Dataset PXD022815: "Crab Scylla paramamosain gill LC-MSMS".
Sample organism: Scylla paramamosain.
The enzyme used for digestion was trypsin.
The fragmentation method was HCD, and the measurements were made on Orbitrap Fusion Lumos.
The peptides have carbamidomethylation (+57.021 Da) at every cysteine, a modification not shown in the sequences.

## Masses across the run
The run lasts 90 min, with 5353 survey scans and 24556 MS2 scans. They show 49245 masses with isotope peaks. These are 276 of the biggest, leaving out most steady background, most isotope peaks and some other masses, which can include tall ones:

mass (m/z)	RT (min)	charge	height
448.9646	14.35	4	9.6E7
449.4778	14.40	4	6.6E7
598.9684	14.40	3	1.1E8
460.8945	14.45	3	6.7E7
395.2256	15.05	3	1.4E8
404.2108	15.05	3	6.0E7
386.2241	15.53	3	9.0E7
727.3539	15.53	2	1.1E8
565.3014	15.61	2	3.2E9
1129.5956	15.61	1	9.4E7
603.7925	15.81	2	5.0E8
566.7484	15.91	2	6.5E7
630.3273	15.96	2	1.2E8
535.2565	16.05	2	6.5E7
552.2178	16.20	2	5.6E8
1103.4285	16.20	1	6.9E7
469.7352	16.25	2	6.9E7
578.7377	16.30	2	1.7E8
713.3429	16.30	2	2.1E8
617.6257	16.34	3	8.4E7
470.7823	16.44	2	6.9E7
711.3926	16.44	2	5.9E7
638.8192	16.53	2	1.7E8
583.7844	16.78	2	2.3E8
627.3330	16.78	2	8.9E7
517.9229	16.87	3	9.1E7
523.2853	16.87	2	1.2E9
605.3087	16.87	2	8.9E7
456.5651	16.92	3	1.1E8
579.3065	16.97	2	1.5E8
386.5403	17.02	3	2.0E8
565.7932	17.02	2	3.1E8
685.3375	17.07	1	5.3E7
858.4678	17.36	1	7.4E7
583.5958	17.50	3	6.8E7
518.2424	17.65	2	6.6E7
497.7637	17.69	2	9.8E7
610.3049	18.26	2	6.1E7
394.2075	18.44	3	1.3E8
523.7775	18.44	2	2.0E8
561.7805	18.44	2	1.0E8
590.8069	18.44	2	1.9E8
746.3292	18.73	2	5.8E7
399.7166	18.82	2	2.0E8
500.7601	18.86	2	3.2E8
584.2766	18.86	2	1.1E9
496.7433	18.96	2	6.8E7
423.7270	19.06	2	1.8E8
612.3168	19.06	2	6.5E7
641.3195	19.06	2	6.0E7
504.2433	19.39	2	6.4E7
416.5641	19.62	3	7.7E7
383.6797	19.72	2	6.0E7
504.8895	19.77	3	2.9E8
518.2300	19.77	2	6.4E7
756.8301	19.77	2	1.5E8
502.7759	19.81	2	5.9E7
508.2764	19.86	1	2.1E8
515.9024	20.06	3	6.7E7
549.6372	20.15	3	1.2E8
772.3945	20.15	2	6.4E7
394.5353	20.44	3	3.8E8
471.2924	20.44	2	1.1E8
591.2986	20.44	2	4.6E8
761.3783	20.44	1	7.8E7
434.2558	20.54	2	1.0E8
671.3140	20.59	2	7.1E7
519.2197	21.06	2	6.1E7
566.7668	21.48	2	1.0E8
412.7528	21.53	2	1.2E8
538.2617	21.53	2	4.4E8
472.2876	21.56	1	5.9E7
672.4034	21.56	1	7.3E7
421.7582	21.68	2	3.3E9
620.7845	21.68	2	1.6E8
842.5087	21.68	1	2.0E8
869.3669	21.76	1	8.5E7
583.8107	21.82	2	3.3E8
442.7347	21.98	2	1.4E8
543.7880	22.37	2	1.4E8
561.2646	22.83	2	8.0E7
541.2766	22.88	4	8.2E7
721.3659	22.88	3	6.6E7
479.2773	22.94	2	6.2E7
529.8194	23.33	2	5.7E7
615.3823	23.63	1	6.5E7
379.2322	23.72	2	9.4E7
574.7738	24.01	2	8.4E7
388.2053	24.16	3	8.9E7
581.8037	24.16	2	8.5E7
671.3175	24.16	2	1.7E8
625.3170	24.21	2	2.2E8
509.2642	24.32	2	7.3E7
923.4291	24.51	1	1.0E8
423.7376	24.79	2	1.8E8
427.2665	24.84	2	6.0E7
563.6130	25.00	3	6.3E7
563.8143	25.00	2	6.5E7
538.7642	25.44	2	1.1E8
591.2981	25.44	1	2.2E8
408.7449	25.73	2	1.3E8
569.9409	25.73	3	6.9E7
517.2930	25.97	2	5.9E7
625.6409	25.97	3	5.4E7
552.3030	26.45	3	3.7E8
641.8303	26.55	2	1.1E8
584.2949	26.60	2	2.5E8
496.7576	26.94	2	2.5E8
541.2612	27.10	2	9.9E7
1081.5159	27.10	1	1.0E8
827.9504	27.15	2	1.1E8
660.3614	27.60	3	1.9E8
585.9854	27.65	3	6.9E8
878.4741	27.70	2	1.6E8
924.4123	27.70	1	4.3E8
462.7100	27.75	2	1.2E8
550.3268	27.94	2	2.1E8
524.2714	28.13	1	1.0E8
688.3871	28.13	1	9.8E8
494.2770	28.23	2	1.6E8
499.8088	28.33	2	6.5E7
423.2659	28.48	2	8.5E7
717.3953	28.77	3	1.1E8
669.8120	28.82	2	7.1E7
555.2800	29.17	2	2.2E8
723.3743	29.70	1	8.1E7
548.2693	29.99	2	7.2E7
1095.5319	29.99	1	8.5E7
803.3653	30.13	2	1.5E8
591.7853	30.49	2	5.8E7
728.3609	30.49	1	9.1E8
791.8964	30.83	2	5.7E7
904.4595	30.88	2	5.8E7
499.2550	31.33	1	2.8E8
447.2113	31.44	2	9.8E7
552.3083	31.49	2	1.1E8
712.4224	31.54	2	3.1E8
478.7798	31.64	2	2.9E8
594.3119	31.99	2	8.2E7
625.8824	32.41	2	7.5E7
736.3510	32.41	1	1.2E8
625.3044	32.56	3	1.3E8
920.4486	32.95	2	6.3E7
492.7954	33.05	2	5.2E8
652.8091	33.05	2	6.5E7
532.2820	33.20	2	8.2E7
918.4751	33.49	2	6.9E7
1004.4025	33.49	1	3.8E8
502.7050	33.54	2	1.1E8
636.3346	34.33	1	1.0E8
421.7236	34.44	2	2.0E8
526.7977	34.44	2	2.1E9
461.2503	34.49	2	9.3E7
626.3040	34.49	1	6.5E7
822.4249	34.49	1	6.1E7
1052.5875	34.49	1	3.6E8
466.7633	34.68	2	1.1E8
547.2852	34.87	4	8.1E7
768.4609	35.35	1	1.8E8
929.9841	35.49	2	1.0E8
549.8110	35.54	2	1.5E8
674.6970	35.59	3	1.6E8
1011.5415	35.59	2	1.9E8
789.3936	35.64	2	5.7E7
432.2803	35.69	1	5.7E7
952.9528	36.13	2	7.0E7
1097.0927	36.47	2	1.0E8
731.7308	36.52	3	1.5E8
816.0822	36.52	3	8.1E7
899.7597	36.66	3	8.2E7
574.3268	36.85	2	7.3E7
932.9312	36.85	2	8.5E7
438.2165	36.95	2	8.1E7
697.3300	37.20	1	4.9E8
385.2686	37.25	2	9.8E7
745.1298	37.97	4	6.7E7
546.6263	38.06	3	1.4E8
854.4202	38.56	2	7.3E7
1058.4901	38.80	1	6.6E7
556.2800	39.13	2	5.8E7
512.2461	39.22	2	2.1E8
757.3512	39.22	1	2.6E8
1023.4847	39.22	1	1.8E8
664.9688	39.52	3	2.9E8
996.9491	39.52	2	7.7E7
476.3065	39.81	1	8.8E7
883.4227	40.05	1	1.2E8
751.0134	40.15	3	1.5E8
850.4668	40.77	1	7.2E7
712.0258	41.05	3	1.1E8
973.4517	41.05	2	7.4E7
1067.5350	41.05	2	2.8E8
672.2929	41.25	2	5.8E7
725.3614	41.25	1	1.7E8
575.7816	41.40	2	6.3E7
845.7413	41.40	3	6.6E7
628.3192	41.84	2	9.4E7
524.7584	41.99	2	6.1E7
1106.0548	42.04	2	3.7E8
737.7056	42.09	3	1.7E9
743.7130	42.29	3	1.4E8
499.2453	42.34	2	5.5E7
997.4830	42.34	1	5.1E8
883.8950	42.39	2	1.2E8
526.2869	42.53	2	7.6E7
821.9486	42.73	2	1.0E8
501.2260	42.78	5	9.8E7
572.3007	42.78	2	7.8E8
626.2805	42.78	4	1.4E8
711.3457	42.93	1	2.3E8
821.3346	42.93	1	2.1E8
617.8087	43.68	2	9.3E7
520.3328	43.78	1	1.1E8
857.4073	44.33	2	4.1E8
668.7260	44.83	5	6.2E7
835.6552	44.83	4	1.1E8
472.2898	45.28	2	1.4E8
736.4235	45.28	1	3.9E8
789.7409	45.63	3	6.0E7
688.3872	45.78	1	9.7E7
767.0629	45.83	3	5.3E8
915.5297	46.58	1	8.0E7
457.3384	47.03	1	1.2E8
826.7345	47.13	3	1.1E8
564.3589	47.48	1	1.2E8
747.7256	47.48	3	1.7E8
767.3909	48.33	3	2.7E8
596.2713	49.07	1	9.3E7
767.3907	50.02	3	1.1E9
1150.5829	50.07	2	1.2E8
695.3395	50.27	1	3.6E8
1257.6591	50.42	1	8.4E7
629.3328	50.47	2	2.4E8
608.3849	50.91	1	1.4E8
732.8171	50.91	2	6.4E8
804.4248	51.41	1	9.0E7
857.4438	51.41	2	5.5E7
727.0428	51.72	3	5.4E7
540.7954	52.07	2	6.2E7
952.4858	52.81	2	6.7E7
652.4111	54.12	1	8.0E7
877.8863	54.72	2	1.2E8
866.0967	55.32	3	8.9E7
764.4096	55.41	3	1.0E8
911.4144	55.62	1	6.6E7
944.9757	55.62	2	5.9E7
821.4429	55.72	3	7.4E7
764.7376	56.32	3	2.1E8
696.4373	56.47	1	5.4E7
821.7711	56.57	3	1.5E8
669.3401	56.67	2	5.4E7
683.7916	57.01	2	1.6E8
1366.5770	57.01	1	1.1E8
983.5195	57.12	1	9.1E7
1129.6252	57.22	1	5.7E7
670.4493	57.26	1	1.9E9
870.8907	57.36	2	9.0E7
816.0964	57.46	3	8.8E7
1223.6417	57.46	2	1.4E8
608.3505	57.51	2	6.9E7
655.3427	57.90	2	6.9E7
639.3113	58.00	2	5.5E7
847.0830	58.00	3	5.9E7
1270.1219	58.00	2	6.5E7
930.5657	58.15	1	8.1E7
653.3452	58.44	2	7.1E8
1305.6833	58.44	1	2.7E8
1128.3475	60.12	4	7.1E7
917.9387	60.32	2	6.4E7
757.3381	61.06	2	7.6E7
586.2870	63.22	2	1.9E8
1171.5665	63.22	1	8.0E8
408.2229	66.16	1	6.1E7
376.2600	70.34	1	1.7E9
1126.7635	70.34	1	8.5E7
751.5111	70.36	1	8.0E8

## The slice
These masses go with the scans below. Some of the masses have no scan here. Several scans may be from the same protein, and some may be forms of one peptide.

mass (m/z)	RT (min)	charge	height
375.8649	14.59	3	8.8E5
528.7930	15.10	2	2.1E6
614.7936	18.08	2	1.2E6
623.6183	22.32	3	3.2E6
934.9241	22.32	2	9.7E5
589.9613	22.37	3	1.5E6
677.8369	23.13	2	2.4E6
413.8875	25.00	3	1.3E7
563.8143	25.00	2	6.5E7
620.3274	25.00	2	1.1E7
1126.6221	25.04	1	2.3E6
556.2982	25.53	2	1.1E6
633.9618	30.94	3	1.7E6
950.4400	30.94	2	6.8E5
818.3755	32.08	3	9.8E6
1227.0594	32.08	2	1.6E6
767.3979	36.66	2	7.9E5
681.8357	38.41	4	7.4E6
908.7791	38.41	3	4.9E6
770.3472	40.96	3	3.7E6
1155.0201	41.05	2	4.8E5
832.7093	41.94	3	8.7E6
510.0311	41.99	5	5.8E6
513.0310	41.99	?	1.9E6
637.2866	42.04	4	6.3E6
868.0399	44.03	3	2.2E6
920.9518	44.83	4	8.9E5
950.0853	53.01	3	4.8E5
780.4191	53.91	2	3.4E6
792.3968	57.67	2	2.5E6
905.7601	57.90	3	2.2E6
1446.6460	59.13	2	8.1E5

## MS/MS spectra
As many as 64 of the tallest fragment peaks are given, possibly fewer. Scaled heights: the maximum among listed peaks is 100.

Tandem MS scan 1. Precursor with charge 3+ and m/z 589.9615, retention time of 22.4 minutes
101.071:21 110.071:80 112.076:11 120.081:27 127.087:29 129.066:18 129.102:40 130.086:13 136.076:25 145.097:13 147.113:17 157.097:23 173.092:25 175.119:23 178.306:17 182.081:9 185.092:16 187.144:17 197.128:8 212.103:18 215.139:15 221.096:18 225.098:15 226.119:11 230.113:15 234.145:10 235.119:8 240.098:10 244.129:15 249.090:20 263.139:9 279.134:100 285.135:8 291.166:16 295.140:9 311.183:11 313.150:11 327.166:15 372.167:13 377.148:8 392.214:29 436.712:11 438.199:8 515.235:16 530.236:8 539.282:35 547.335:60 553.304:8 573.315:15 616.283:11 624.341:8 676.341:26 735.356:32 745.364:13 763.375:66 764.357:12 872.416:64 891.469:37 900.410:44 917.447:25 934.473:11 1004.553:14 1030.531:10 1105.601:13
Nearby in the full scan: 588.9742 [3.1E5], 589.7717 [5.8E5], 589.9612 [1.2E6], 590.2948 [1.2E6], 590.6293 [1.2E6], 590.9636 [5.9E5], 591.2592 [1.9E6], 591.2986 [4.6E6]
Fragment matches: -
First choice: unknown

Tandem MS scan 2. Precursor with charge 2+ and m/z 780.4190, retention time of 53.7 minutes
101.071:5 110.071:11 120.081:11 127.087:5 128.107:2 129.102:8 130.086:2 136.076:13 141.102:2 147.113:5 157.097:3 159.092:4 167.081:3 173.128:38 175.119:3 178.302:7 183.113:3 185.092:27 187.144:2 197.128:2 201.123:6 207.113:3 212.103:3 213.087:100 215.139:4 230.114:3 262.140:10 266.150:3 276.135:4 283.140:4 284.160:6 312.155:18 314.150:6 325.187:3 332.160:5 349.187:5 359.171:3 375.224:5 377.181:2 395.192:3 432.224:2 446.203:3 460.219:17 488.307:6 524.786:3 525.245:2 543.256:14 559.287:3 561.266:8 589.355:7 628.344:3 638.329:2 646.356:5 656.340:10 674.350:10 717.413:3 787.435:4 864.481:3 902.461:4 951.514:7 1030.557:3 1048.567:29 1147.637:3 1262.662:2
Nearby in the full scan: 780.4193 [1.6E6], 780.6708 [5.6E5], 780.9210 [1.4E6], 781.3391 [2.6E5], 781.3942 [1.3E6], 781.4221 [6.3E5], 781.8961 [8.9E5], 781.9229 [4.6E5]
Fragment matches:
- 101.07: Q immonium
- 120.08: F immonium
- 129.10: y1-H2O
- 130.09: y1-NH3
- 147.11: y1
- 173.13: a2
- 183.11: b2-H2O
- 201.12: b2
- 262.14: y2
- 266.15: VPS-H2O internal
- 284.16: VPS internal
- 312.16: VPD internal
- 314.15: PSF-H2O internal
- 332.16: PSF internal
- 359.17: FQT-H2O internal
- 375.22: y3
- 377.18: FQT internal
- 395.19: b4-H2O
- 460.22: PSFQ internal
- 488.31: y4
- 524.79: y9 2+
- 561.27: PSFQT internal
- 589.36: y5
- 674.35: PSFQTL internal
- 717.41: y6
- 864.48: y7
- 951.51: y8
- 1030.56: y9-H2O
- 1048.57: y9
- 1147.64: y10
- 1262.66: y11
First choice: TVPDVPSFQTLIDK (high)

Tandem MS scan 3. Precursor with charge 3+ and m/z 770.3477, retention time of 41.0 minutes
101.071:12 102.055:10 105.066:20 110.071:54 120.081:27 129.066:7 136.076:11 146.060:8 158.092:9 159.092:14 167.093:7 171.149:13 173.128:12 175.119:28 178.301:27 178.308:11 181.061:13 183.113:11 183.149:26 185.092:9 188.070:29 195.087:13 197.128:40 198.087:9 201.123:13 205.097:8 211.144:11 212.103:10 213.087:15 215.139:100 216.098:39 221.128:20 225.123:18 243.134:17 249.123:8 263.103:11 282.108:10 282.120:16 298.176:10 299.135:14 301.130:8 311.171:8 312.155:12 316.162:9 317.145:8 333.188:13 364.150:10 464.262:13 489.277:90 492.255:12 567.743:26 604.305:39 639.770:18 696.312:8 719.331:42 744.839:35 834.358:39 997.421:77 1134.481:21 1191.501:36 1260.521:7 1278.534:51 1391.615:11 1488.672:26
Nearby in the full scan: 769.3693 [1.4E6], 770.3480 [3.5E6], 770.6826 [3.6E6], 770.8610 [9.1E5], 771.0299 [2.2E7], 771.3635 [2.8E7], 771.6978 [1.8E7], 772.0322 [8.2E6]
Fragment matches:
- 101.07: Q immonium
- 102.06: a1
- 110.07: H immonium
- 120.08: F immonium
- 136.08: Y immonium
- 158.09: y1-NH3
- 167.09: GH-CO internal
- 173.13: LS-CO internal
- 175.12: y1
- 183.11: LS-H2O internal
- 183.15: PL-CO internal
- 185.09: DP-CO internal
- 195.09: GH internal
- 198.09: SQ-H2O internal
- 201.12: LS internal
- 211.14: PL internal
- 213.09: DP internal
- 215.14: a2
- 216.10: SQ internal
- 221.13: TF-CO internal
- 225.12: b2-H2O
- 243.13: b2
- 249.12: TF internal
- 263.10: FD internal
- 282.12: SGH internal
- 298.18: PLS internal
- 299.14: SQT-H2O internal
- 301.13: HY internal
- 312.16: b3-H2O
- 316.16: y3-NH3
- 317.15: SQT internal
- 333.19: y3
- 364.15: TFD internal
- 489.28: y5
- 492.26: PLSGH internal
- 567.74: y10 2+
- 604.31: y6
- 639.77: y12 2+
- 696.31: y13 2+
- 719.33: y7
- 744.84: y14 2+
- 834.36: y8
- 997.42: y9
- 1134.48: y10
- 1191.50: y11
- 1260.52: y12-H2O
- 1278.53: y12
- 1391.62: y13
- 1488.67: y14
First choice: ELSQTFDPLSGHYDDDGVSAR (high)

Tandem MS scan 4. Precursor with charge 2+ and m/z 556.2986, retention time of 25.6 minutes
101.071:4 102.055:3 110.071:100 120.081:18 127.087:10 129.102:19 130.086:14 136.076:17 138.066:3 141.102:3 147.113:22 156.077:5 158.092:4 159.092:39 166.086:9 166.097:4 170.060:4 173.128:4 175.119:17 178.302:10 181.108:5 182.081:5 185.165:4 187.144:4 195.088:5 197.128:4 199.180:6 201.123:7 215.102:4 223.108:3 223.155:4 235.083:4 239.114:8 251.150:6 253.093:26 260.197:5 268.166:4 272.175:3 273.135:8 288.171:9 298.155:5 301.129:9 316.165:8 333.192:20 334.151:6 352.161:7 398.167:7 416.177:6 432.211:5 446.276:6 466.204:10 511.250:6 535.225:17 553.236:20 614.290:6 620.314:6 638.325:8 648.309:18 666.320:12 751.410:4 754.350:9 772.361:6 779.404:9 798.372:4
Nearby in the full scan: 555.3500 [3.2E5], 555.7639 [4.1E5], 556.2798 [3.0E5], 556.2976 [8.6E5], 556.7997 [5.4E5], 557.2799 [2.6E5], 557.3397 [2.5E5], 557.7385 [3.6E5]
Fragment matches:
- 110.07: H immonium
- 129.10: y1-H2O
- 130.09: y1-NH3
- 147.11: y1
- 159.09: W immonium
- 173.13: SI-CO internal
- 201.12: SI internal
- 215.10: DV internal
- 235.08: b2-H2O
- 253.09: b2
- 316.17: y2-NH3
- 333.19: y2
- 334.15: b3-H2O
- 352.16: b3
- 416.18: DVNS internal
- 446.28: y3
- 466.20: b4
- 535.23: b5-H2O
- 553.24: b5
- 638.33: a6
- 648.31: b6-H2O
- 666.32: b6
- 751.41: a7
- 779.40: b7
First choice: HDVNSILWK (high)

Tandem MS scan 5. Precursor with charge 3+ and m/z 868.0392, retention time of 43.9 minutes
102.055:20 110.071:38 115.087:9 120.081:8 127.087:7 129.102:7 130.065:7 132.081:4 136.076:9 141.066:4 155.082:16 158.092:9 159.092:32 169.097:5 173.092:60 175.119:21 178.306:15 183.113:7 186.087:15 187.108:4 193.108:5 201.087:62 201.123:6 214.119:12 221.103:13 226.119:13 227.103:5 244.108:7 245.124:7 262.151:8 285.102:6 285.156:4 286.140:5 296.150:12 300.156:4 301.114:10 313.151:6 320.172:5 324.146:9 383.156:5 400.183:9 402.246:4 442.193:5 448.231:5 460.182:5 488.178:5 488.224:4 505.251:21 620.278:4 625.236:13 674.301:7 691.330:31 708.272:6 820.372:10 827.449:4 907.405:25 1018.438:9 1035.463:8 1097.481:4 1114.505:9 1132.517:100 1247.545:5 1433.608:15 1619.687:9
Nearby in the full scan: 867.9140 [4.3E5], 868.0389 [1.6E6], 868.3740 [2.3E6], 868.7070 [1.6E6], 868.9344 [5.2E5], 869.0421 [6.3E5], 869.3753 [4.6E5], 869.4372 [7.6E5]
Fragment matches:
- 102.06: E immonium
- 110.07: H immonium
- 158.09: y1-NH3
- 159.09: W immonium
- 173.09: a2
- 175.12: y1
- 186.09: NA internal
- 201.09: b2
- 214.12: VN internal
- 226.12: PQ internal
- 244.11: WG internal
- 245.12: y2-NH3
- 262.15: y2
- 285.10: M[+15.9949]H internal
- 285.16: VNA internal
- 286.14: ADV internal
- 296.15: HW-CO internal
- 300.16: b3
- 301.11: NAD internal
- 313.15: PQS internal
- 324.15: HW internal
- 400.18: VNAD internal
- 442.19: PQSE internal
- 448.23: y3
- 460.18: SEWG internal
- 488.18: WGED internal
- 488.22: y4-NH3
- 505.25: y4
- 674.30: y5-NH3
- 691.33: y5
- 820.37: y6
- 907.41: y7
- 1018.44: y8-NH3
- 1035.46: y8
- 1114.51: y9-H2O
- 1132.52: y9
- 1247.55: y10
- 1433.61: y12
- 1619.69: y13
First choice: AEVNADVM[+15.9949]HWGEDPQSEWGWSR (high)

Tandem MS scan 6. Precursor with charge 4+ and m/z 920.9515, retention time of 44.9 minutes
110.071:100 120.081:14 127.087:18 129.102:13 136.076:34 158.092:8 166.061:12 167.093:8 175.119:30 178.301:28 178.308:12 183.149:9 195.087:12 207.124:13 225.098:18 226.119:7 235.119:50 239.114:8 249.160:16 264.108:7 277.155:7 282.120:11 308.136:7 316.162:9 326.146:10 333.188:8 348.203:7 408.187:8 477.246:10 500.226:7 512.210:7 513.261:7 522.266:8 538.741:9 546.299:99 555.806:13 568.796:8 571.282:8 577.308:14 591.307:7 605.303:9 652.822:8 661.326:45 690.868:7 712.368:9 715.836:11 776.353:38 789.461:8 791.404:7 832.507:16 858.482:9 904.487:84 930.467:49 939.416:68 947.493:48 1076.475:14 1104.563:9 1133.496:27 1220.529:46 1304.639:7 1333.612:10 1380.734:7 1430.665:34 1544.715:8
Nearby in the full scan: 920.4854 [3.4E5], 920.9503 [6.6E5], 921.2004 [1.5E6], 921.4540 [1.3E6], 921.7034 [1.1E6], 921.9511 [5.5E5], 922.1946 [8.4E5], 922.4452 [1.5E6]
Fragment matches:
- 110.07: H immonium
- 120.08: F immonium
- 136.08: Y immonium
- 158.09: y1-NH3
- 167.09: GH-CO internal
- 175.12: y1
- 195.09: GH internal
- 207.12: PH-CO internal
- 225.10: SH internal
- 235.12: PH internal
- 239.11: HT internal
- 249.16: a2
- 264.11: SGH-H2O internal
- 277.16: b2
- 282.12: SGH internal
- 308.14: SHT-H2O internal
- 316.16: y3-NH3
- 326.15: SHT internal
- 333.19: y3
- 348.20: PHL internal
- 477.25: PHLE internal
- 500.23: HTFN internal
- 538.74: y10 2+
- 546.30: y6
- 591.31: b9 2+
- 605.30: PHLEQ internal
- 661.33: y7
- 712.37: b11 2+
- 715.84: y14 2+
- 776.35: y8
- 930.47: b7-NH3
- 939.42: y9
- 947.49: b7
- 1076.48: y10
- 1133.50: y11
- 1220.53: y12
- 1333.61: y13
- 1430.67: y14
- 1544.72: y15
First choice: IYDK[+43.0058]IRDPHLEQLSHTFNPLSGHYDDGGVSAR (medium)

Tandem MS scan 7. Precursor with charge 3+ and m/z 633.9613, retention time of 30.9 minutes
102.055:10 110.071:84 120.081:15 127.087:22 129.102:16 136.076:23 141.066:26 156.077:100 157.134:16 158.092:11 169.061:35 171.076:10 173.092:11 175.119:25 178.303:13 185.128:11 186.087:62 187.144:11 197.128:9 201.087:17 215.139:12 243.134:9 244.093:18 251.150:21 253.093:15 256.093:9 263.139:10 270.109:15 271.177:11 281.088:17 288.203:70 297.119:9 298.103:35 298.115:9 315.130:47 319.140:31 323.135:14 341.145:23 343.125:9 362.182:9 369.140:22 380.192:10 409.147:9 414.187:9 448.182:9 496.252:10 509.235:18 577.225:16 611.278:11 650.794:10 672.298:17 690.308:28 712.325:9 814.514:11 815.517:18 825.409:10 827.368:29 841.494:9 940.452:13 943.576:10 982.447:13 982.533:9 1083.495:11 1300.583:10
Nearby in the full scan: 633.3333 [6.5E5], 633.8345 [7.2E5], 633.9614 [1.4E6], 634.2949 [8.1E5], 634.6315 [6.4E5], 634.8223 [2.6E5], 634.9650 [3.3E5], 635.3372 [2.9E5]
Fragment matches:
- 102.06: E immonium
- 110.07: H immonium
- 136.08: Y immonium
- 156.08: y1
- 157.13: AL-CO internal
- 158.09: a2
- 169.06: b2-NH3
- 173.09: EA-CO internal
- 185.13: AL internal
- 186.09: b2
- 187.14: LT-CO internal
- 197.13: LT-H2O internal
- 201.09: EA internal
- 215.14: LT internal
- 243.13: EL internal
- 244.09: NE internal
- 251.15: LH internal
- 297.12: b3-H2O
- 298.10: b3-NH3
- 315.13: b3
- 319.14: y2
- 362.18: ELH-H2O internal
- 369.14: b4-NH3
- 380.19: ELH internal
- 414.19: y6 2+
- 448.18: y3
- 509.24: HLEE internal
- 577.23: y4
- 650.79: y11 2+
- 672.30: y5-H2O
- 690.31: y5
- 827.37: y6
- 940.45: y7
- 1300.58: y11
First choice: ANEALTSGSELHLEEYH (high)

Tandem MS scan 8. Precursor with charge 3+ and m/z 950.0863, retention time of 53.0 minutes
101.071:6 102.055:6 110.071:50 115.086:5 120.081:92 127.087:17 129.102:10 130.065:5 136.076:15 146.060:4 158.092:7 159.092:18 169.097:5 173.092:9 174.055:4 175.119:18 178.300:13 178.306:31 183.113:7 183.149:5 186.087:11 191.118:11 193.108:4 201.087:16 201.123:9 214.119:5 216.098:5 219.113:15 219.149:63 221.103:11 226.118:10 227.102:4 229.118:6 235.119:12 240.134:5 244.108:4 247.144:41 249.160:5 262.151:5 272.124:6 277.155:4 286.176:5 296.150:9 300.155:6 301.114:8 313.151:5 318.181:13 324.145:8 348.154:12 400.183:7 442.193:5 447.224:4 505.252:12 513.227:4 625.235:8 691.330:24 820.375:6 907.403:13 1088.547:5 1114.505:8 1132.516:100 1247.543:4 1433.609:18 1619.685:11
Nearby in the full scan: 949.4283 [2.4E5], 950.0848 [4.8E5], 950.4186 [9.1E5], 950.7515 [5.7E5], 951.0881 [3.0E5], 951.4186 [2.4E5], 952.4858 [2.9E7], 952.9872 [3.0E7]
Compared with scan 5, this peptide measures about 246.14 Da heavier. Recurring here: scan 5's y4, y5, y6, y7, y9, y10, y12 and y13. Moved by the same mass: that scan's b2 to 447.22 (b4 here).
Fragment matches:
- 101.07: Q immonium
- 102.06: E immonium
- 110.07: H immonium
- 120.08: F immonium
- 158.09: y1-NH3
- 159.09: W immonium
- 173.09: AE-CO internal
- 175.12: y1
- 186.09: NA internal
- 191.12: FA-CO internal
- 201.09: AE internal
- 201.12: EV-CO internal
- 214.12: VN internal
- 216.10: QS internal
- 219.11: FA internal
- 219.15: a2
- 226.12: PQ internal
- 229.12: EV internal
- 244.11: WG internal
- 247.14: b2
- 262.15: y2
- 296.15: HW-CO internal
- 300.16: AEV internal
- 301.11: NAD internal
- 313.15: PQS internal
- 318.18: b3
- 324.15: HW internal
- 348.15: FAE internal
- 400.18: VNAD internal
- 442.19: PQSE internal
- 447.22: b4
- 505.25: y4
- 691.33: y5
- 820.38: y6
- 907.40: y7
- 1114.51: y9-H2O
- 1132.52: y9
- 1247.54: y10
- 1433.61: y12
- 1619.69: y13
First choice: VFAEVNADVM[+15.9949]HWGEDPQSEWGWSR (high)

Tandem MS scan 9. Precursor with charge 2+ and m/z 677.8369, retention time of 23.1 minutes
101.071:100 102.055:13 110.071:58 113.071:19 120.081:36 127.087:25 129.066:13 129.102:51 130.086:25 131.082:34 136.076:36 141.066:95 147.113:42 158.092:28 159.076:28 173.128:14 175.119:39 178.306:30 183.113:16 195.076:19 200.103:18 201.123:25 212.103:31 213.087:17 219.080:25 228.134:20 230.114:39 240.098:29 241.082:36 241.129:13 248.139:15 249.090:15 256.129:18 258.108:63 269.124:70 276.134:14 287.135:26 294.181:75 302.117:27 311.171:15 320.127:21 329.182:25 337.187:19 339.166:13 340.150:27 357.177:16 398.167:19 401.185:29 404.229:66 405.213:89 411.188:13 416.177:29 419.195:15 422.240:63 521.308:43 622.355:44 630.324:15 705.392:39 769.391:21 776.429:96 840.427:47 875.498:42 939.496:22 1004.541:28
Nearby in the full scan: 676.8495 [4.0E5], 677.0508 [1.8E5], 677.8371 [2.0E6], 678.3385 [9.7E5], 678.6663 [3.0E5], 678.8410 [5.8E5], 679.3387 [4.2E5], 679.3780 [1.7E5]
Fragment matches:
- 101.07: Q immonium
- 102.06: E immonium
- 120.08: F immonium
- 129.10: y1-H2O
- 130.09: y1-NH3
- 131.08: a2
- 141.07: b2-H2O
- 147.11: y1
- 159.08: b2
- 269.12: b3-H2O
- 287.14: b3
- 294.18: y2
- 302.12: AM[+15.9949]T-H2O internal
- 311.17: TVQ-H2O internal
- 320.13: AM[+15.9949]T internal
- 329.18: TVQ internal
- 339.17: QEV-H2O internal
- 357.18: QEV internal
- 398.17: b4-H2O
- 404.23: y3-H2O
- 405.21: y3-NH3
- 416.18: b4
- 419.20: VAM[+15.9949]T internal
- 422.24: y3
- 521.31: y4
- 622.36: y5
- 705.39: y6-CH4SO
- 769.39: y6
- 776.43: y7-CH4SO
- 840.43: y7
- 875.50: y8-CH4SO
- 939.50: y8
- 1004.54: y9-CH4SO
First choice: GTQEVAM[+15.9949]TVQFK (high)

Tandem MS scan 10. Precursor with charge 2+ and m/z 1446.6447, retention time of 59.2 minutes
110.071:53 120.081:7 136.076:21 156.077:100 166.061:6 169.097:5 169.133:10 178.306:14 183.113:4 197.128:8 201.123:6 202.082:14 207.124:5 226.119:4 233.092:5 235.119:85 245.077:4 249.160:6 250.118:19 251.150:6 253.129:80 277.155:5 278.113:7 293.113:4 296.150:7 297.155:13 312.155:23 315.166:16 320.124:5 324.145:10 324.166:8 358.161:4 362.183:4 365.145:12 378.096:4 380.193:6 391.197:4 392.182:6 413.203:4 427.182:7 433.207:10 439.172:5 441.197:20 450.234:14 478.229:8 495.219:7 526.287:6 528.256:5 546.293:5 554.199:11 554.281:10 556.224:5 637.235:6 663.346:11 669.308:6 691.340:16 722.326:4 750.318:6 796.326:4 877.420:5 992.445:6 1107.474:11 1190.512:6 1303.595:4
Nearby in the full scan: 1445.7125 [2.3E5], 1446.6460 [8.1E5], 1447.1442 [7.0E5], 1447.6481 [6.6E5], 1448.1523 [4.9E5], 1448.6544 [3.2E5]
Fragment matches:
- 110.07: H immonium
- 120.08: F immonium
- 136.08: Y immonium
- 156.08: y1
- 183.11: b2-H2O
- 201.12: b2
- 235.12: y2-H2O
- 253.13: y2
- 297.16: b3-H2O
- 312.16: DPV internal
- 315.17: b3
- 324.17: y3
- 358.16: DEL internal
- 362.18: ELH-H2O internal
- 365.15: SNY internal
- 378.10: DDM[+15.9949] internal
- 380.19: ELH internal
- 391.20: NYL internal
- 392.18: YLD internal
- 427.18: DPVD internal
- 439.17: HWD internal
- 441.20: PVDE internal
- 450.23: a4
- 478.23: b4
- 495.22: DELH internal
- 528.26: y5
- 554.20: HWDD internal
- 554.28: PVDEL internal
- 691.34: PVDELH internal
First choice: LSNYLDPVDELHWDDM[+15.9949]IYEGFAPH (low)

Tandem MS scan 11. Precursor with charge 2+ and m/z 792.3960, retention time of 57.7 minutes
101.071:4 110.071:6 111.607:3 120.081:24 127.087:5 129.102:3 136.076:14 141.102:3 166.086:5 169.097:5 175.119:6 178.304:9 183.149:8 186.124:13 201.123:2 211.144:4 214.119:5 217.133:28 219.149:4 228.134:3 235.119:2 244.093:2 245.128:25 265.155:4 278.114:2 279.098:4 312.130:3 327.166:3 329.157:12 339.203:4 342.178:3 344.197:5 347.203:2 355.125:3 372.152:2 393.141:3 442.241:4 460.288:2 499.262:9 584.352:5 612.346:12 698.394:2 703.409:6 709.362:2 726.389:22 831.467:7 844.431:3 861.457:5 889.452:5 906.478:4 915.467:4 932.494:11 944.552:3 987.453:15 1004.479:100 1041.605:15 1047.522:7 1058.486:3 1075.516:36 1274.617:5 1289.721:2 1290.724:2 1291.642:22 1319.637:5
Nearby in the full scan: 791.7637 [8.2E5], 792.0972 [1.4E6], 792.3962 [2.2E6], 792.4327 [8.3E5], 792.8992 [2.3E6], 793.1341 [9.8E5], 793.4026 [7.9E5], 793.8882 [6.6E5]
Fragment matches:
- 120.08: F immonium
- 136.08: Y immonium
- 141.10: AP-CO internal
- 166.09: y1
- 169.10: AP internal
- 217.13: PF-CO internal
- 228.13: LN internal
- 245.13: PF internal
- 265.16: y2
- 278.11: NY internal
- 279.10: YD internal
- 312.13: b3-NH3
- 329.16: b3
- 344.20: PFV internal
- 393.14: NYD internal
- 442.24: b4
- 499.26: b5
- 584.35: a6
- 612.35: b6
- 698.39: a7
- 709.36: b7-NH3
- 726.39: b7
- 861.46: a8
- 889.45: b8
- 987.45: b9-NH3
- 1004.48: b9
- 1047.52: a10
- 1058.49: b10-NH3
- 1075.52: b10
- 1291.64: a12
- 1319.64: b12
First choice: RGDIGLNYDAPFVF (high)

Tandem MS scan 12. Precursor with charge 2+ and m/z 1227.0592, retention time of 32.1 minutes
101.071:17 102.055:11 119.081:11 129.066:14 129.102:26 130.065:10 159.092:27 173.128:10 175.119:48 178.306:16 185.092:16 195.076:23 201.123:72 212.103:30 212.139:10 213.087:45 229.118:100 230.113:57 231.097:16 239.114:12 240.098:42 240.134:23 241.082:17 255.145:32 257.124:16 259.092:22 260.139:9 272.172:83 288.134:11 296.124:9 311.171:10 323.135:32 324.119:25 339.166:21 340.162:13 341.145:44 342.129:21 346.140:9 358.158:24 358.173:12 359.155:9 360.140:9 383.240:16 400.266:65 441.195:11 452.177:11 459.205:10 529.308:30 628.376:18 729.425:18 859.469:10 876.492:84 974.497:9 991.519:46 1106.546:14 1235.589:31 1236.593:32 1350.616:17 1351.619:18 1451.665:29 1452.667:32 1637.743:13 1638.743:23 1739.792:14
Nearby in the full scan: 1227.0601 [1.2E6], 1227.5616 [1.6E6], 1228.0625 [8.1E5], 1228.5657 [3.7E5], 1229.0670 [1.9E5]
Fragment matches:
- 101.07: Q immonium
- 102.06: E immonium
- 159.09: W immonium
- 175.12: y1
- 201.12: a2
- 212.10: TQ-H2O internal
- 213.09: ET-H2O internal
- 229.12: b2
- 230.11: TQ internal
- 231.10: ET internal
- 241.08: EE-H2O internal
- 255.15: y2-NH3
- 257.12: QQ internal
- 259.09: EE internal
- 260.14: TW-CO internal
- 272.17: y2
- 288.13: TW internal
- 340.16: TQQ-H2O internal
- 341.15: ETQ-H2O internal
- 342.13: EET-H2O internal
- 358.16: b3
- 358.17: TQQ internal
- 359.16: ETQ internal
- 360.14: EET internal
- 383.24: y3-NH3
- 400.27: y3
- 441.20: b4-H2O
- 459.21: b4
- 529.31: y4
- 628.38: y5
- 729.43: y6
- 859.47: y7-NH3
- 876.49: y7
- 974.50: y8-NH3
- 991.52: y8
- 1106.55: y9
- 1235.59: y10
- 1236.59: y10 isotope
- 1350.62: y11
- 1351.62: y11 isotope
- 1451.67: y12
- 1452.67: y12 isotope
- 1637.74: y13
- 1638.74: y13 isotope
First choice: VEETQQTWTDEDDFTVEKPR (high)

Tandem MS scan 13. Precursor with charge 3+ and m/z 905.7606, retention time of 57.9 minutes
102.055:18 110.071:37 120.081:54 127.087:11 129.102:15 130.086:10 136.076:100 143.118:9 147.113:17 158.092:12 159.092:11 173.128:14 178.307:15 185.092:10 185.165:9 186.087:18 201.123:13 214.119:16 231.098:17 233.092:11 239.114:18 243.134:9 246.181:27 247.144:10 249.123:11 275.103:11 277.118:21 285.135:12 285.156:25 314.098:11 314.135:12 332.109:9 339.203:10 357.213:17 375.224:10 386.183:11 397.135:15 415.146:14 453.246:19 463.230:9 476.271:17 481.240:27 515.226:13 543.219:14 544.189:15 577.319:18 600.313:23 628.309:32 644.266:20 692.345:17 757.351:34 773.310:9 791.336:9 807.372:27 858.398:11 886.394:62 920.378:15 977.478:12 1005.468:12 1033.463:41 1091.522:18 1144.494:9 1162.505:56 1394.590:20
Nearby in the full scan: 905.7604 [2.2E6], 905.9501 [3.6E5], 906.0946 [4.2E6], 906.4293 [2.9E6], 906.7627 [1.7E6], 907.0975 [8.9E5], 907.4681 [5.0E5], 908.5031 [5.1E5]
Fragment matches:
- 102.06: E immonium
- 110.07: H immonium
- 120.08: F immonium
- 129.10: y1-H2O
- 130.09: y1-NH3
- 136.08: Y immonium
- 147.11: y1
- 158.09: NA-CO internal
- 173.13: SL-CO internal
- 186.09: NA internal
- 201.12: SL internal
- 214.12: VN internal
- 231.10: ET internal
- 239.11: TH internal
- 243.13: b2
- 246.18: y2
- 249.12: FE-CO internal
- 277.12: FE internal
- 285.14: HF internal
- 285.16: VNA internal
- 314.10: DDT-H2O internal
- 332.11: DDT internal
- 357.21: y3-H2O
- 375.22: y3
- 386.18: THF internal
- 453.25: a4
- 463.23: b4-H2O
- 476.27: y4
- 481.24: b4
- 515.23: ETHF internal
- 543.22: HFEE internal
- 577.32: y5
- 600.31: a5
- 628.31: b5
- 692.35: y6
- 757.35: b6
- 807.37: y7
- 858.40: a7
- 886.39: b7
- 977.48: y9
- 1005.47: a8
- 1033.46: b8
- 1091.52: y10
- 1144.49: b9-H2O
- 1162.51: b9
- 1394.59: b11-H2O
First choice: LETHFEEFEYSLVNAVDDTTEVK (high)

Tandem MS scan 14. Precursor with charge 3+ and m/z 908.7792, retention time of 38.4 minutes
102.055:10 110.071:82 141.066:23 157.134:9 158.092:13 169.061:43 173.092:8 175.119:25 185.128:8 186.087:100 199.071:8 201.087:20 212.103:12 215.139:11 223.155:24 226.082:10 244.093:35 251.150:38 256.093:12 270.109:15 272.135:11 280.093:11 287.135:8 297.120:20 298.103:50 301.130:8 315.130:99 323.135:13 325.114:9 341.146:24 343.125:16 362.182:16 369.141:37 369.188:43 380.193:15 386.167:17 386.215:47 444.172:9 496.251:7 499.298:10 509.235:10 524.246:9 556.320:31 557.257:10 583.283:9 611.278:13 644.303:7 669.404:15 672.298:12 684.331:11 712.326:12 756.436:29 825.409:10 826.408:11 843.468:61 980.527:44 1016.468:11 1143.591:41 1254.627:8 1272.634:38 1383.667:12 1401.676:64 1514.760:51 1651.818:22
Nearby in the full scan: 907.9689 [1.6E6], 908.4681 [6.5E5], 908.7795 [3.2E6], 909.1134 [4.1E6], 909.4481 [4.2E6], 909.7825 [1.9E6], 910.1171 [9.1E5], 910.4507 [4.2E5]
Against scan 7, this peptide measures about 824.45 Da heavier. Recurring here: that scan's b2 and b3. Shifted by that mass: that scan's y1 to 980.53 (y9 here), y2 to 1143.59 (y10 here), y3 to 1272.63 (y11 here), y4 to 1401.68 (y12 here), y5 to 1514.76 (y13 here).
Fragment matches:
- 102.06: E immonium
- 110.07: H immonium
- 157.13: AL-CO internal
- 158.09: a2
- 169.06: b2-NH3
- 173.09: EA-CO internal
- 175.12: y1
- 185.13: AL internal
- 186.09: b2
- 201.09: EA internal
- 212.10: PN internal
- 215.14: LT internal
- 223.16: LH-CO internal
- 226.08: NE-H2O internal
- 244.09: NE internal
- 251.15: LH internal
- 272.14: y2-NH3
- 287.14: a3
- 297.12: b3-H2O
- 298.10: b3-NH3
- 301.13: YH internal
- 315.13: b3
- 362.18: ELH-H2O internal
- 369.14: b4-NH3
- 369.19: y3-NH3
- 380.19: ELH internal
- 386.17: b4
- 386.22: y3
- 499.30: y4
- 509.24: HLEE internal
- 556.32: y5
- 669.40: y6
- 756.44: y7
- 826.41: y14 2+
- 843.47: y8
- 980.53: y9
- 1143.59: y10
- 1254.63: y11-H2O
- 1272.63: y11
- 1383.67: y12-H2O
- 1401.68: y12
- 1514.76: y13
- 1651.82: y14
First choice: ANEALTSGSELHLEEYHSSLGLPNR (high)

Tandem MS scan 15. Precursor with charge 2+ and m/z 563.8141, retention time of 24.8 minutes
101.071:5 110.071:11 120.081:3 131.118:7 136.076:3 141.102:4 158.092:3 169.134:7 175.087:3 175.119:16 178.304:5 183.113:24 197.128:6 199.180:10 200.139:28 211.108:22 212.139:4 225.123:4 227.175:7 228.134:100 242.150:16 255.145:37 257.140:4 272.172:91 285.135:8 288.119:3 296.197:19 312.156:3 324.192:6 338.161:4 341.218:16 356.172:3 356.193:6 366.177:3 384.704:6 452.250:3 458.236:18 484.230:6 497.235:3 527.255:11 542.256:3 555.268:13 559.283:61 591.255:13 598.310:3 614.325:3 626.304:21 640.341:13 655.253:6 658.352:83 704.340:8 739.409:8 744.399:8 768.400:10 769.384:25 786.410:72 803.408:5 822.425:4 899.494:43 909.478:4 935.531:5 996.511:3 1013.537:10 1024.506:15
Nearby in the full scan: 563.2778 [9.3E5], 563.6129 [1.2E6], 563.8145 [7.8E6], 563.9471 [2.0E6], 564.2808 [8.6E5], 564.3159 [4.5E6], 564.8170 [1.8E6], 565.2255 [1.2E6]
Fragment matches:
- 101.07: Q immonium
- 158.09: y1-NH3
- 175.12: y1
- 200.14: a2
- 211.11: b2-NH3
- 228.13: b2
- 242.15: IQ internal
- 255.15: y2-NH3
- 272.17: y2
- 288.12: TGE internal
- 324.19: b3-NH3
- 341.22: b3
- 356.19: NIQ internal
- 384.70: y7-H2O 2+
- 452.25: b4-NH3
- 458.24: y4
- 542.26: y5-NH3
- 559.28: y5
- 640.34: y6-H2O
- 658.35: y6
- 768.40: y7-H2O
- 769.38: y7-NH3
- 786.41: y7
- 899.49: y8
- 996.51: y9-NH3
- 1013.54: y9
First choice: LNIQVTGEPR (high)

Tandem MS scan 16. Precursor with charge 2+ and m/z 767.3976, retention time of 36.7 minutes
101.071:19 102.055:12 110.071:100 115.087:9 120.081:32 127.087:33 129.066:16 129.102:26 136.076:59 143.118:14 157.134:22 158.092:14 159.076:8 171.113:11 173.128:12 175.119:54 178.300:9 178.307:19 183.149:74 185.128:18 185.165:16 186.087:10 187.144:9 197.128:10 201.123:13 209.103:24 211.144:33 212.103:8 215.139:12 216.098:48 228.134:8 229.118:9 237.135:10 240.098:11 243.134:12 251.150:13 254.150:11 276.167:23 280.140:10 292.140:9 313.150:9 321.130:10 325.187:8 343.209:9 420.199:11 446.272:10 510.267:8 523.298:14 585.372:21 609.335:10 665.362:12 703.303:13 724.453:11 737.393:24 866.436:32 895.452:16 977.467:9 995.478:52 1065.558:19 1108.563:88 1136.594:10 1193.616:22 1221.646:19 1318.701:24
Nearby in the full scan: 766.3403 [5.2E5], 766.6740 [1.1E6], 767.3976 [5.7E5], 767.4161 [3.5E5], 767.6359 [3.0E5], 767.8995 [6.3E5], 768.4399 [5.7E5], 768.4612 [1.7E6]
Fragment matches:
- 101.07: Q immonium
- 102.06: E immonium
- 136.08: Y immonium
- 158.09: y1-NH3
- 175.12: y1
- 216.10: b2
- 313.15: b3
- 325.19: NPI internal
- 446.27: y4
- 609.34: y5
- 737.39: y6
- 866.44: y7
- 977.47: y8-H2O
- 995.48: y8
- 1108.56: y9
- 1221.65: y10
- 1318.70: y11
First choice: TNPILEEQYTGLR (high)

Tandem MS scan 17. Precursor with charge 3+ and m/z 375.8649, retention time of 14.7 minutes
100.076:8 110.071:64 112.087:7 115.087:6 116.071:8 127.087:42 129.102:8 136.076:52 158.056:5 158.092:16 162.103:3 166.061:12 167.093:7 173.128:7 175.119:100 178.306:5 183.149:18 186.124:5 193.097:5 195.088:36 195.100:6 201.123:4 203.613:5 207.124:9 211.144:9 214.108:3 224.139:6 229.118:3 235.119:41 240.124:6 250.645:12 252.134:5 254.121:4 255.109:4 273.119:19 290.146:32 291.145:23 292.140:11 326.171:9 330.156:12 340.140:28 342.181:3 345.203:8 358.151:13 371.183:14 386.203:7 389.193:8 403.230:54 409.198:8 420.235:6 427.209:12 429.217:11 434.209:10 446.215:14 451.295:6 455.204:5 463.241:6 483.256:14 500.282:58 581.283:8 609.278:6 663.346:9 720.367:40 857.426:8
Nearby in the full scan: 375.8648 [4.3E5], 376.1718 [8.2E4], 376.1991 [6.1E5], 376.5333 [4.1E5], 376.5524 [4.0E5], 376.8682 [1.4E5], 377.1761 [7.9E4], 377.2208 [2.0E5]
Fragment matches:
- 110.07: H immonium
- 112.09: R-NH3 immonium
- 136.08: Y immonium
- 158.09: y1-NH3
- 167.09: HG-CO internal
- 175.12: y1
- 183.15: PL-CO internal
- 195.09: HG internal
- 195.10: b3-NH3 2+
- 201.12: LD-CO internal
- 203.61: b3 2+
- 207.12: PH-CO internal
- 211.14: PL internal
- 229.12: LD internal
- 235.12: PH internal
- 250.65: y4 2+
- 252.13: b2-NH3
- 273.12: y2-NH3
- 290.15: y2
- 292.14: PHG internal
- 326.17: PLD internal
- 358.15: HGY internal
- 386.20: y3-NH3
- 389.19: b3-NH3
- 403.23: y3
- 429.22: y7 2+
- 446.22: b4-NH3
- 455.20: PHGY internal
- 463.24: b4
- 483.26: y4-NH3
- 500.28: y4
- 609.28: b5-NH3
- 663.35: y5
- 720.37: y6
- 857.43: y7
First choice: K[+43.0058]PHGYPLDR (medium); [+43.0058]-KPHGYPLDR (very low)
Too few site-determining ions to place the modification firmly.

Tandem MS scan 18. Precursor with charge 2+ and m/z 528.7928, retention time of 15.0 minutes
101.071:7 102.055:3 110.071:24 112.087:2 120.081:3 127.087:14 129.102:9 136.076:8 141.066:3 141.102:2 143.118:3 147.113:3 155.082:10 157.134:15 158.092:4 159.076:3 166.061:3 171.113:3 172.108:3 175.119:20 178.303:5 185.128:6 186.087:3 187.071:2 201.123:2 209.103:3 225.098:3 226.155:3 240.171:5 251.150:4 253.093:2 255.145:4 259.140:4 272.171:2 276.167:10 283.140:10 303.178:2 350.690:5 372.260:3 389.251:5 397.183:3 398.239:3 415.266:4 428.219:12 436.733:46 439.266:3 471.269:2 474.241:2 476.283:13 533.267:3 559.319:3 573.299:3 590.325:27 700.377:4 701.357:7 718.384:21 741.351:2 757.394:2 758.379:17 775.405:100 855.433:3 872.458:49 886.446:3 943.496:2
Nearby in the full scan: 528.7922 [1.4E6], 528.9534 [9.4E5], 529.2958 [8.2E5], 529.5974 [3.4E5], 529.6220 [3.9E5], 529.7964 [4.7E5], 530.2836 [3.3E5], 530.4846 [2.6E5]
Fragment matches:
- 101.07: Q immonium
- 112.09: R-NH3 immonium
- 127.09: PG-CO internal
- 155.08: PG internal
- 157.13: a2
- 158.09: y1-NH3
- 175.12: y1
- 185.13: b2
- 186.09: GQ internal
- 201.12: SI internal
- 259.14: y2-NH3
- 276.17: y2
- 283.14: PGQ internal
- 350.69: y6-H2O 2+
- 389.25: y3
- 397.18: PGQN internal
- 428.22: y8-NH3 2+
- 436.73: y8 2+
- 476.28: y4
- 573.30: y5-NH3
- 590.33: y5
- 700.38: y6-H2O
- 701.36: y6-NH3
- 718.38: y6
- 757.39: y7-H2O
- 758.38: y7-NH3
- 775.41: y7
- 855.43: y8-NH3
- 872.46: y8
- 943.50: y9
First choice: LAPGQNSITR (high)

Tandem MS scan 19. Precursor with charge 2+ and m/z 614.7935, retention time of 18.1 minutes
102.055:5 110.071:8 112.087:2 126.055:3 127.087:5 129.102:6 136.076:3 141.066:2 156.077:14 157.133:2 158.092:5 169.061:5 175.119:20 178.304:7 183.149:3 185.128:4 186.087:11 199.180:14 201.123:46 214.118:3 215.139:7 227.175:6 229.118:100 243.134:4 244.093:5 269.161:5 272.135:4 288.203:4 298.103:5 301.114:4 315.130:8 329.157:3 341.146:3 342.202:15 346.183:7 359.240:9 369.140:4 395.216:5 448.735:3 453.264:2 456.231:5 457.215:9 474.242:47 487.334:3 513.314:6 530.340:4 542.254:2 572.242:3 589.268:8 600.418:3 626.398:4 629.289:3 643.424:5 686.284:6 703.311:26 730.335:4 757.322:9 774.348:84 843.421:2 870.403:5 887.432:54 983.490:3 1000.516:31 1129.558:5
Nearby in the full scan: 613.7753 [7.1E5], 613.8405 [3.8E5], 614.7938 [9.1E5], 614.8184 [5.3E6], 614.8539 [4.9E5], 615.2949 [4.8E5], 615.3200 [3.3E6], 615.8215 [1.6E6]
Compared with scan 7, this peptide measures about 671.29 Da lighter. The peaks in common include that scan's b2, b3 and y1. Moved by the same mass: scan 7's y7 to 269.16 (y2 here), y11 to 629.29 (y6 here).
Fragment matches:
- 102.06: E immonium
- 110.07: H immonium
- 156.08: y1
- 158.09: a2
- 169.06: b2-NH3
- 186.09: b2
- 269.16: y2
- 298.10: b3-NH3
- 315.13: b3
- 369.14: b4-NH3
- 542.25: y5
- 629.29: y6
- 730.34: y7
- 843.42: y8
First choice: ANEALTSGSELH (fairly high)

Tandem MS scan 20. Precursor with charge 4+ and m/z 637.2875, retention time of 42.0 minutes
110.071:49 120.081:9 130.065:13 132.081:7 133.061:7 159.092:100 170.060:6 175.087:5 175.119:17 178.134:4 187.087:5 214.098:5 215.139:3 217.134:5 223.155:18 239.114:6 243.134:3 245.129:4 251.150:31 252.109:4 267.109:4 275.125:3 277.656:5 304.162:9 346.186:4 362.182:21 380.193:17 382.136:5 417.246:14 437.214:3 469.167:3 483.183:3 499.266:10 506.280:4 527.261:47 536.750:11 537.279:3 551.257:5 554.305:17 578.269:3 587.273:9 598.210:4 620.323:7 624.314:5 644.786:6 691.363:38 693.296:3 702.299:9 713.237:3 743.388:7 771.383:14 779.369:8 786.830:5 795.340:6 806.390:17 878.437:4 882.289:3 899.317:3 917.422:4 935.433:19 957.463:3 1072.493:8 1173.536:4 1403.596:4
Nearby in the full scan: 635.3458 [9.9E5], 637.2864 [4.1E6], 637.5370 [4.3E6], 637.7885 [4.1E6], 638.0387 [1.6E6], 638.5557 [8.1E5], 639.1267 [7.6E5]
Fragment matches:
- 110.07: H immonium
- 120.08: F immonium
- 159.09: W immonium
- 175.12: y1
- 215.14: LE-CO internal
- 217.13: FP-CO internal
- 223.16: a2
- 239.11: TH internal
- 243.13: LE internal
- 245.13: FP internal
- 251.15: b2
- 267.11: HE internal
- 275.13: HH internal
- 277.66: y4 2+
- 304.16: y2
- 346.19: y5 2+
- 362.18: b3-H2O
- 380.19: b3
- 382.14: HED internal
- 417.25: y3
- 469.17: DDTH internal
- 483.18: DTHE internal
- 499.27: a4
- 527.26: b4
- 536.75: y8 2+
- 537.28: y4-NH3
- 554.31: y4
- 578.27: y9-H2O 2+
- 587.27: y9 2+
- 624.31: b5
- 644.79: y10 2+
- 691.36: y5
- 693.30: y11-H2O 2+
- 702.30: y11 2+
- 743.39: a6
- 771.38: b6
- 786.83: y12-NH3 2+
- 795.34: y12 2+
- 806.39: y6
- 917.42: y7-H2O
- 935.43: y7
- 957.46: b7
- 1072.49: y8
- 1173.54: y9
- 1403.60: y11
First choice: HLEFPFWWDDTHEDHHIER (high)

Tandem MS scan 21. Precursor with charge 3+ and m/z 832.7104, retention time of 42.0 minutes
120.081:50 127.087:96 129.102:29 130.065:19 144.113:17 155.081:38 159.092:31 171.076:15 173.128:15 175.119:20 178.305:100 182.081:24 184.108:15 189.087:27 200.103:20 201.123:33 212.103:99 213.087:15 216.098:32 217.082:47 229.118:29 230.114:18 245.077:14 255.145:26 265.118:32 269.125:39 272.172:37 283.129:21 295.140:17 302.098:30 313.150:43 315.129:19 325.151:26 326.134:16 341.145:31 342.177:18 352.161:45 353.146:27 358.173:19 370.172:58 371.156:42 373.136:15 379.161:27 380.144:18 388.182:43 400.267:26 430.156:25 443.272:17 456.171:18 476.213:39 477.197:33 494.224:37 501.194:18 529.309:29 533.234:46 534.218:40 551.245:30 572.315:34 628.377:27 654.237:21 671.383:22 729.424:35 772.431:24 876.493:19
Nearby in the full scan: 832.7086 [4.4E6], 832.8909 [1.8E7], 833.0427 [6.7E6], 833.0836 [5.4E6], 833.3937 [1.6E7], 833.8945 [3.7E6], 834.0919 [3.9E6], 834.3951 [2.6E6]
Fragment matches: -
First choice: none found

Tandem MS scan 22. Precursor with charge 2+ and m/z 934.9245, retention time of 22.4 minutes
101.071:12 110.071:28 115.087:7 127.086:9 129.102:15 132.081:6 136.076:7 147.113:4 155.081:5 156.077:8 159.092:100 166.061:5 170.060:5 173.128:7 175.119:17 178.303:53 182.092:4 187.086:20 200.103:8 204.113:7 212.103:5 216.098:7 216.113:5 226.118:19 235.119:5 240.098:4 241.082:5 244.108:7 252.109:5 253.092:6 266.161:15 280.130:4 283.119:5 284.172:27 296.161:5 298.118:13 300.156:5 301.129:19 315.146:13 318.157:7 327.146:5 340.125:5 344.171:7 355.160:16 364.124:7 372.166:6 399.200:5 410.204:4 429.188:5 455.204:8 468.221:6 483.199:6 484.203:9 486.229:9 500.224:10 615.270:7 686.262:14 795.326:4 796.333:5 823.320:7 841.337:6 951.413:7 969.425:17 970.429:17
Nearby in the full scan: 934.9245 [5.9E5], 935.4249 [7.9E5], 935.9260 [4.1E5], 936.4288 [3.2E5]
Fragment matches:
- 101.07: Q immonium
- 110.07: H immonium
- 129.10: y1-H2O
- 147.11: y1
- 159.09: W immonium
- 266.16: y2-H2O
- 283.12: b3-H2O
- 284.17: y2
- 300.16: AID internal
- 301.13: b3
- 340.13: SDH internal
- 355.16: PQE internal
- 372.17: GWQ internal
- 399.20: y3
- 429.19: b4
- 468.22: y4-H2O
- 483.20: b5-NH3
- 484.20: PQEE internal
- 486.23: y4
- 500.22: b5
- 615.27: y5
- 686.26: PQEESD internal
- 951.41: y8-H2O
- 969.43: y8
- 970.43: y8 isotope
First choice: GGWQAIDATPQEESDHK (high)

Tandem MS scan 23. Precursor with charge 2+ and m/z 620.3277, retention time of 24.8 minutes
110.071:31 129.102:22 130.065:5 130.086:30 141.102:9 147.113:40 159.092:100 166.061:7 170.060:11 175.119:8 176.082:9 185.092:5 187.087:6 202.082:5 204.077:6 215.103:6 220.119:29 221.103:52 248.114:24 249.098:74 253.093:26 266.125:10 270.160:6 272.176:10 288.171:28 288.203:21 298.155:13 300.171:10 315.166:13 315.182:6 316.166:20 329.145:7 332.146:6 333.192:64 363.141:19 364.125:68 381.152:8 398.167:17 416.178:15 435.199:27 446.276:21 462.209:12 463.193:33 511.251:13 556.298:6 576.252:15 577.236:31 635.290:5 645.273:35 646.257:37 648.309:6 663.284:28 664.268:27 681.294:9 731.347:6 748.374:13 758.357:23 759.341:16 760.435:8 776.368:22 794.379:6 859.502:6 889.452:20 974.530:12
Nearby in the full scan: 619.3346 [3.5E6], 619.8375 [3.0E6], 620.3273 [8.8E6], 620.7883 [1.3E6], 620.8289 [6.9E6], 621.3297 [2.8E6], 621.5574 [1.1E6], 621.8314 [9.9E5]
Against scan 4, the neutral mass is about 128.06 Da heavier. The peaks in common include scan 4's y1, y2 and y3. Shifted by that mass: scan 4's b2 to 381.15 (b3 here), b5 to 681.29 (b6 here), b6 to 794.38 (b7 here).
Fragment matches:
- 110.07: H immonium
- 129.10: y1-H2O
- 130.09: y1-NH3
- 147.11: y1
- 159.09: W immonium
- 202.08: NS internal
- 215.10: DV internal
- 248.11: b2-H2O
- 249.10: b2-NH3
- 253.09: HD internal
- 266.13: b2
- 272.18: LW-CO internal
- 300.17: LW internal
- 315.17: NSI internal
- 315.18: y2-H2O
- 316.17: y2-NH3
- 329.15: DVN internal
- 332.15: b6-H2O 2+
- 333.19: y2
- 363.14: b3-H2O
- 364.13: b3-NH3
- 381.15: b3
- 416.18: DVNS internal
- 446.28: y3
- 462.21: b4-H2O
- 463.19: b4-NH3
- 556.30: y9 2+
- 576.25: b5-H2O
- 577.24: b5-NH3
- 663.28: b6-H2O
- 664.27: b6-NH3
- 681.29: b6
- 760.44: y6
- 776.37: b7-H2O
- 794.38: b7
- 859.50: y7
- 889.45: b8-H2O
- 974.53: y8
First choice: QHDVNSILWK (high)

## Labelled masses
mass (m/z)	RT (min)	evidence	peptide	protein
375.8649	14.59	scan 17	K[+43.0058]PHGYPLDR (site uncertain)	a variant or close relative of Tyrosinase copper-binding domain-containing protein (A0AAW0T582)
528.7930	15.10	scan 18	LAPGQNSITR	a variant or close relative of Tyrosinase copper-binding domain-containing protein (A0AAW0T582)
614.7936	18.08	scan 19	ANEALTSGSELH	a variant or close relative of Tyrosinase copper-binding domain-containing protein (A0AAW0T582)
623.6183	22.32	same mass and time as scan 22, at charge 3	GGWQAIDATPQEESDHK	protein-glutamine gamma-glutamyltransferase (A0AAW0T978)
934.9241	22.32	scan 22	GGWQAIDATPQEESDHK	protein-glutamine gamma-glutamyltransferase (A0AAW0T978)
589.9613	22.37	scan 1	not assigned	-
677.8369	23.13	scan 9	GTQEVAM[+15.9949]TVQFK	protein-glutamine gamma-glutamyltransferase (A0AAW0T978)
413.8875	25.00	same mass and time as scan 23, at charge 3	QHDVNSILWK	Tyrosinase copper-binding domain-containing protein (A0AAW0T582)
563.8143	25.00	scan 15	LNIQVTGEPR	protein-glutamine gamma-glutamyltransferase (A0AAW0T978)
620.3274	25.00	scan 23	QHDVNSILWK	Tyrosinase copper-binding domain-containing protein (A0AAW0T582)
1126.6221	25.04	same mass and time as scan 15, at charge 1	LNIQVTGEPR	protein-glutamine gamma-glutamyltransferase (A0AAW0T978)
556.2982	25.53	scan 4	HDVNSILWK	Tyrosinase copper-binding domain-containing protein (A0AAW0T582)
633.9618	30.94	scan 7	ANEALTSGSELHLEEYH	a variant or close relative of Tyrosinase copper-binding domain-containing protein (A0AAW0T582)
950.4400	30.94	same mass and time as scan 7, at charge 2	ANEALTSGSELHLEEYH	a variant or close relative of Tyrosinase copper-binding domain-containing protein (A0AAW0T582)
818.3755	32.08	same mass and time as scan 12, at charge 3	VEETQQTWTDEDDFTVEKPR	protein-glutamine gamma-glutamyltransferase (A0AAW0T978)
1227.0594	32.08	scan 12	VEETQQTWTDEDDFTVEKPR	protein-glutamine gamma-glutamyltransferase (A0AAW0T978)
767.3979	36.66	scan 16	TNPILEEQYTGLR	Ferritin (A0AAW0UX55)
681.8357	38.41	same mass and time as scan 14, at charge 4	ANEALTSGSELHLEEYHSSLGLPNR	a variant or close relative of Tyrosinase copper-binding domain-containing protein (A0AAW0T582)
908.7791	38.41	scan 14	ANEALTSGSELHLEEYHSSLGLPNR	a variant or close relative of Tyrosinase copper-binding domain-containing protein (A0AAW0T582)
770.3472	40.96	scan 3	ELSQTFDPLSGHYDDDGVSAR	a variant or close relative of Tyrosinase copper-binding domain-containing protein (A0AAW0T582)
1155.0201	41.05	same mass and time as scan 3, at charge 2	ELSQTFDPLSGHYDDDGVSAR	a variant or close relative of Tyrosinase copper-binding domain-containing protein (A0AAW0T582)
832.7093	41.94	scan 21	not assigned	-
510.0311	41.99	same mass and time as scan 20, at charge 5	HLEFPFWWDDTHEDHHIER	a variant or close relative of Tyrosinase copper-binding domain-containing protein (A0AAW0T582)
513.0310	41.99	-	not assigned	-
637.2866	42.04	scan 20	HLEFPFWWDDTHEDHHIER	a variant or close relative of Tyrosinase copper-binding domain-containing protein (A0AAW0T582)
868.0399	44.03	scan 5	AEVNADVM[+15.9949]HWGEDPQSEWGWSR	protein-glutamine gamma-glutamyltransferase (A0AAW0T978)
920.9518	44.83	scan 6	IYDK[+43.0058]IRDPHLEQLSHTFNPLSGHYDDGGVSAR (uncertain)	Tyrosinase copper-binding domain-containing protein (A0AAW0T582), if the peptide is right
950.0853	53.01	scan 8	VFAEVNADVM[+15.9949]HWGEDPQSEWGWSR	protein-glutamine gamma-glutamyltransferase (A0AAW0T978)
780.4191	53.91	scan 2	TVPDVPSFQTLIDK	a variant or close relative of Tyrosinase copper-binding domain-containing protein (A0AAW0T582)
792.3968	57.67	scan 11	RGDIGLNYDAPFVF	protein-glutamine gamma-glutamyltransferase (A0AAW0T978)
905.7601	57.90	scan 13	LETHFEEFEYSLVNAVDDTTEVK	a variant or close relative of Tyrosinase copper-binding domain-containing protein (A0AAW0T582)
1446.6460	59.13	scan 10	LSNYLDPVDELHWDDM[+15.9949]IYEGFAPH (only a guess)	a variant or close relative of Tyrosinase copper-binding domain-containing protein (A0AAW0T582), if the peptide is right

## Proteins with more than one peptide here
- Scans 2, 3, 4, 7, 13, 14, 17, 18, 19, 20 and 23: 11 peptides of Tyrosinase copper-binding domain-containing protein (O3P69_015363, A0AAW0T582) or of its close relatives. Scans 6 and 10 may belong here too.
- Scans 5, 8, 9, 11, 12, 15 and 22: 7 peptides of protein-glutamine gamma-glutamyltransferase (O3P69_015979, A0AAW0T978). These scans cover residues 402-418, 431-466, 602-613 and 633-662 of its 751 residues.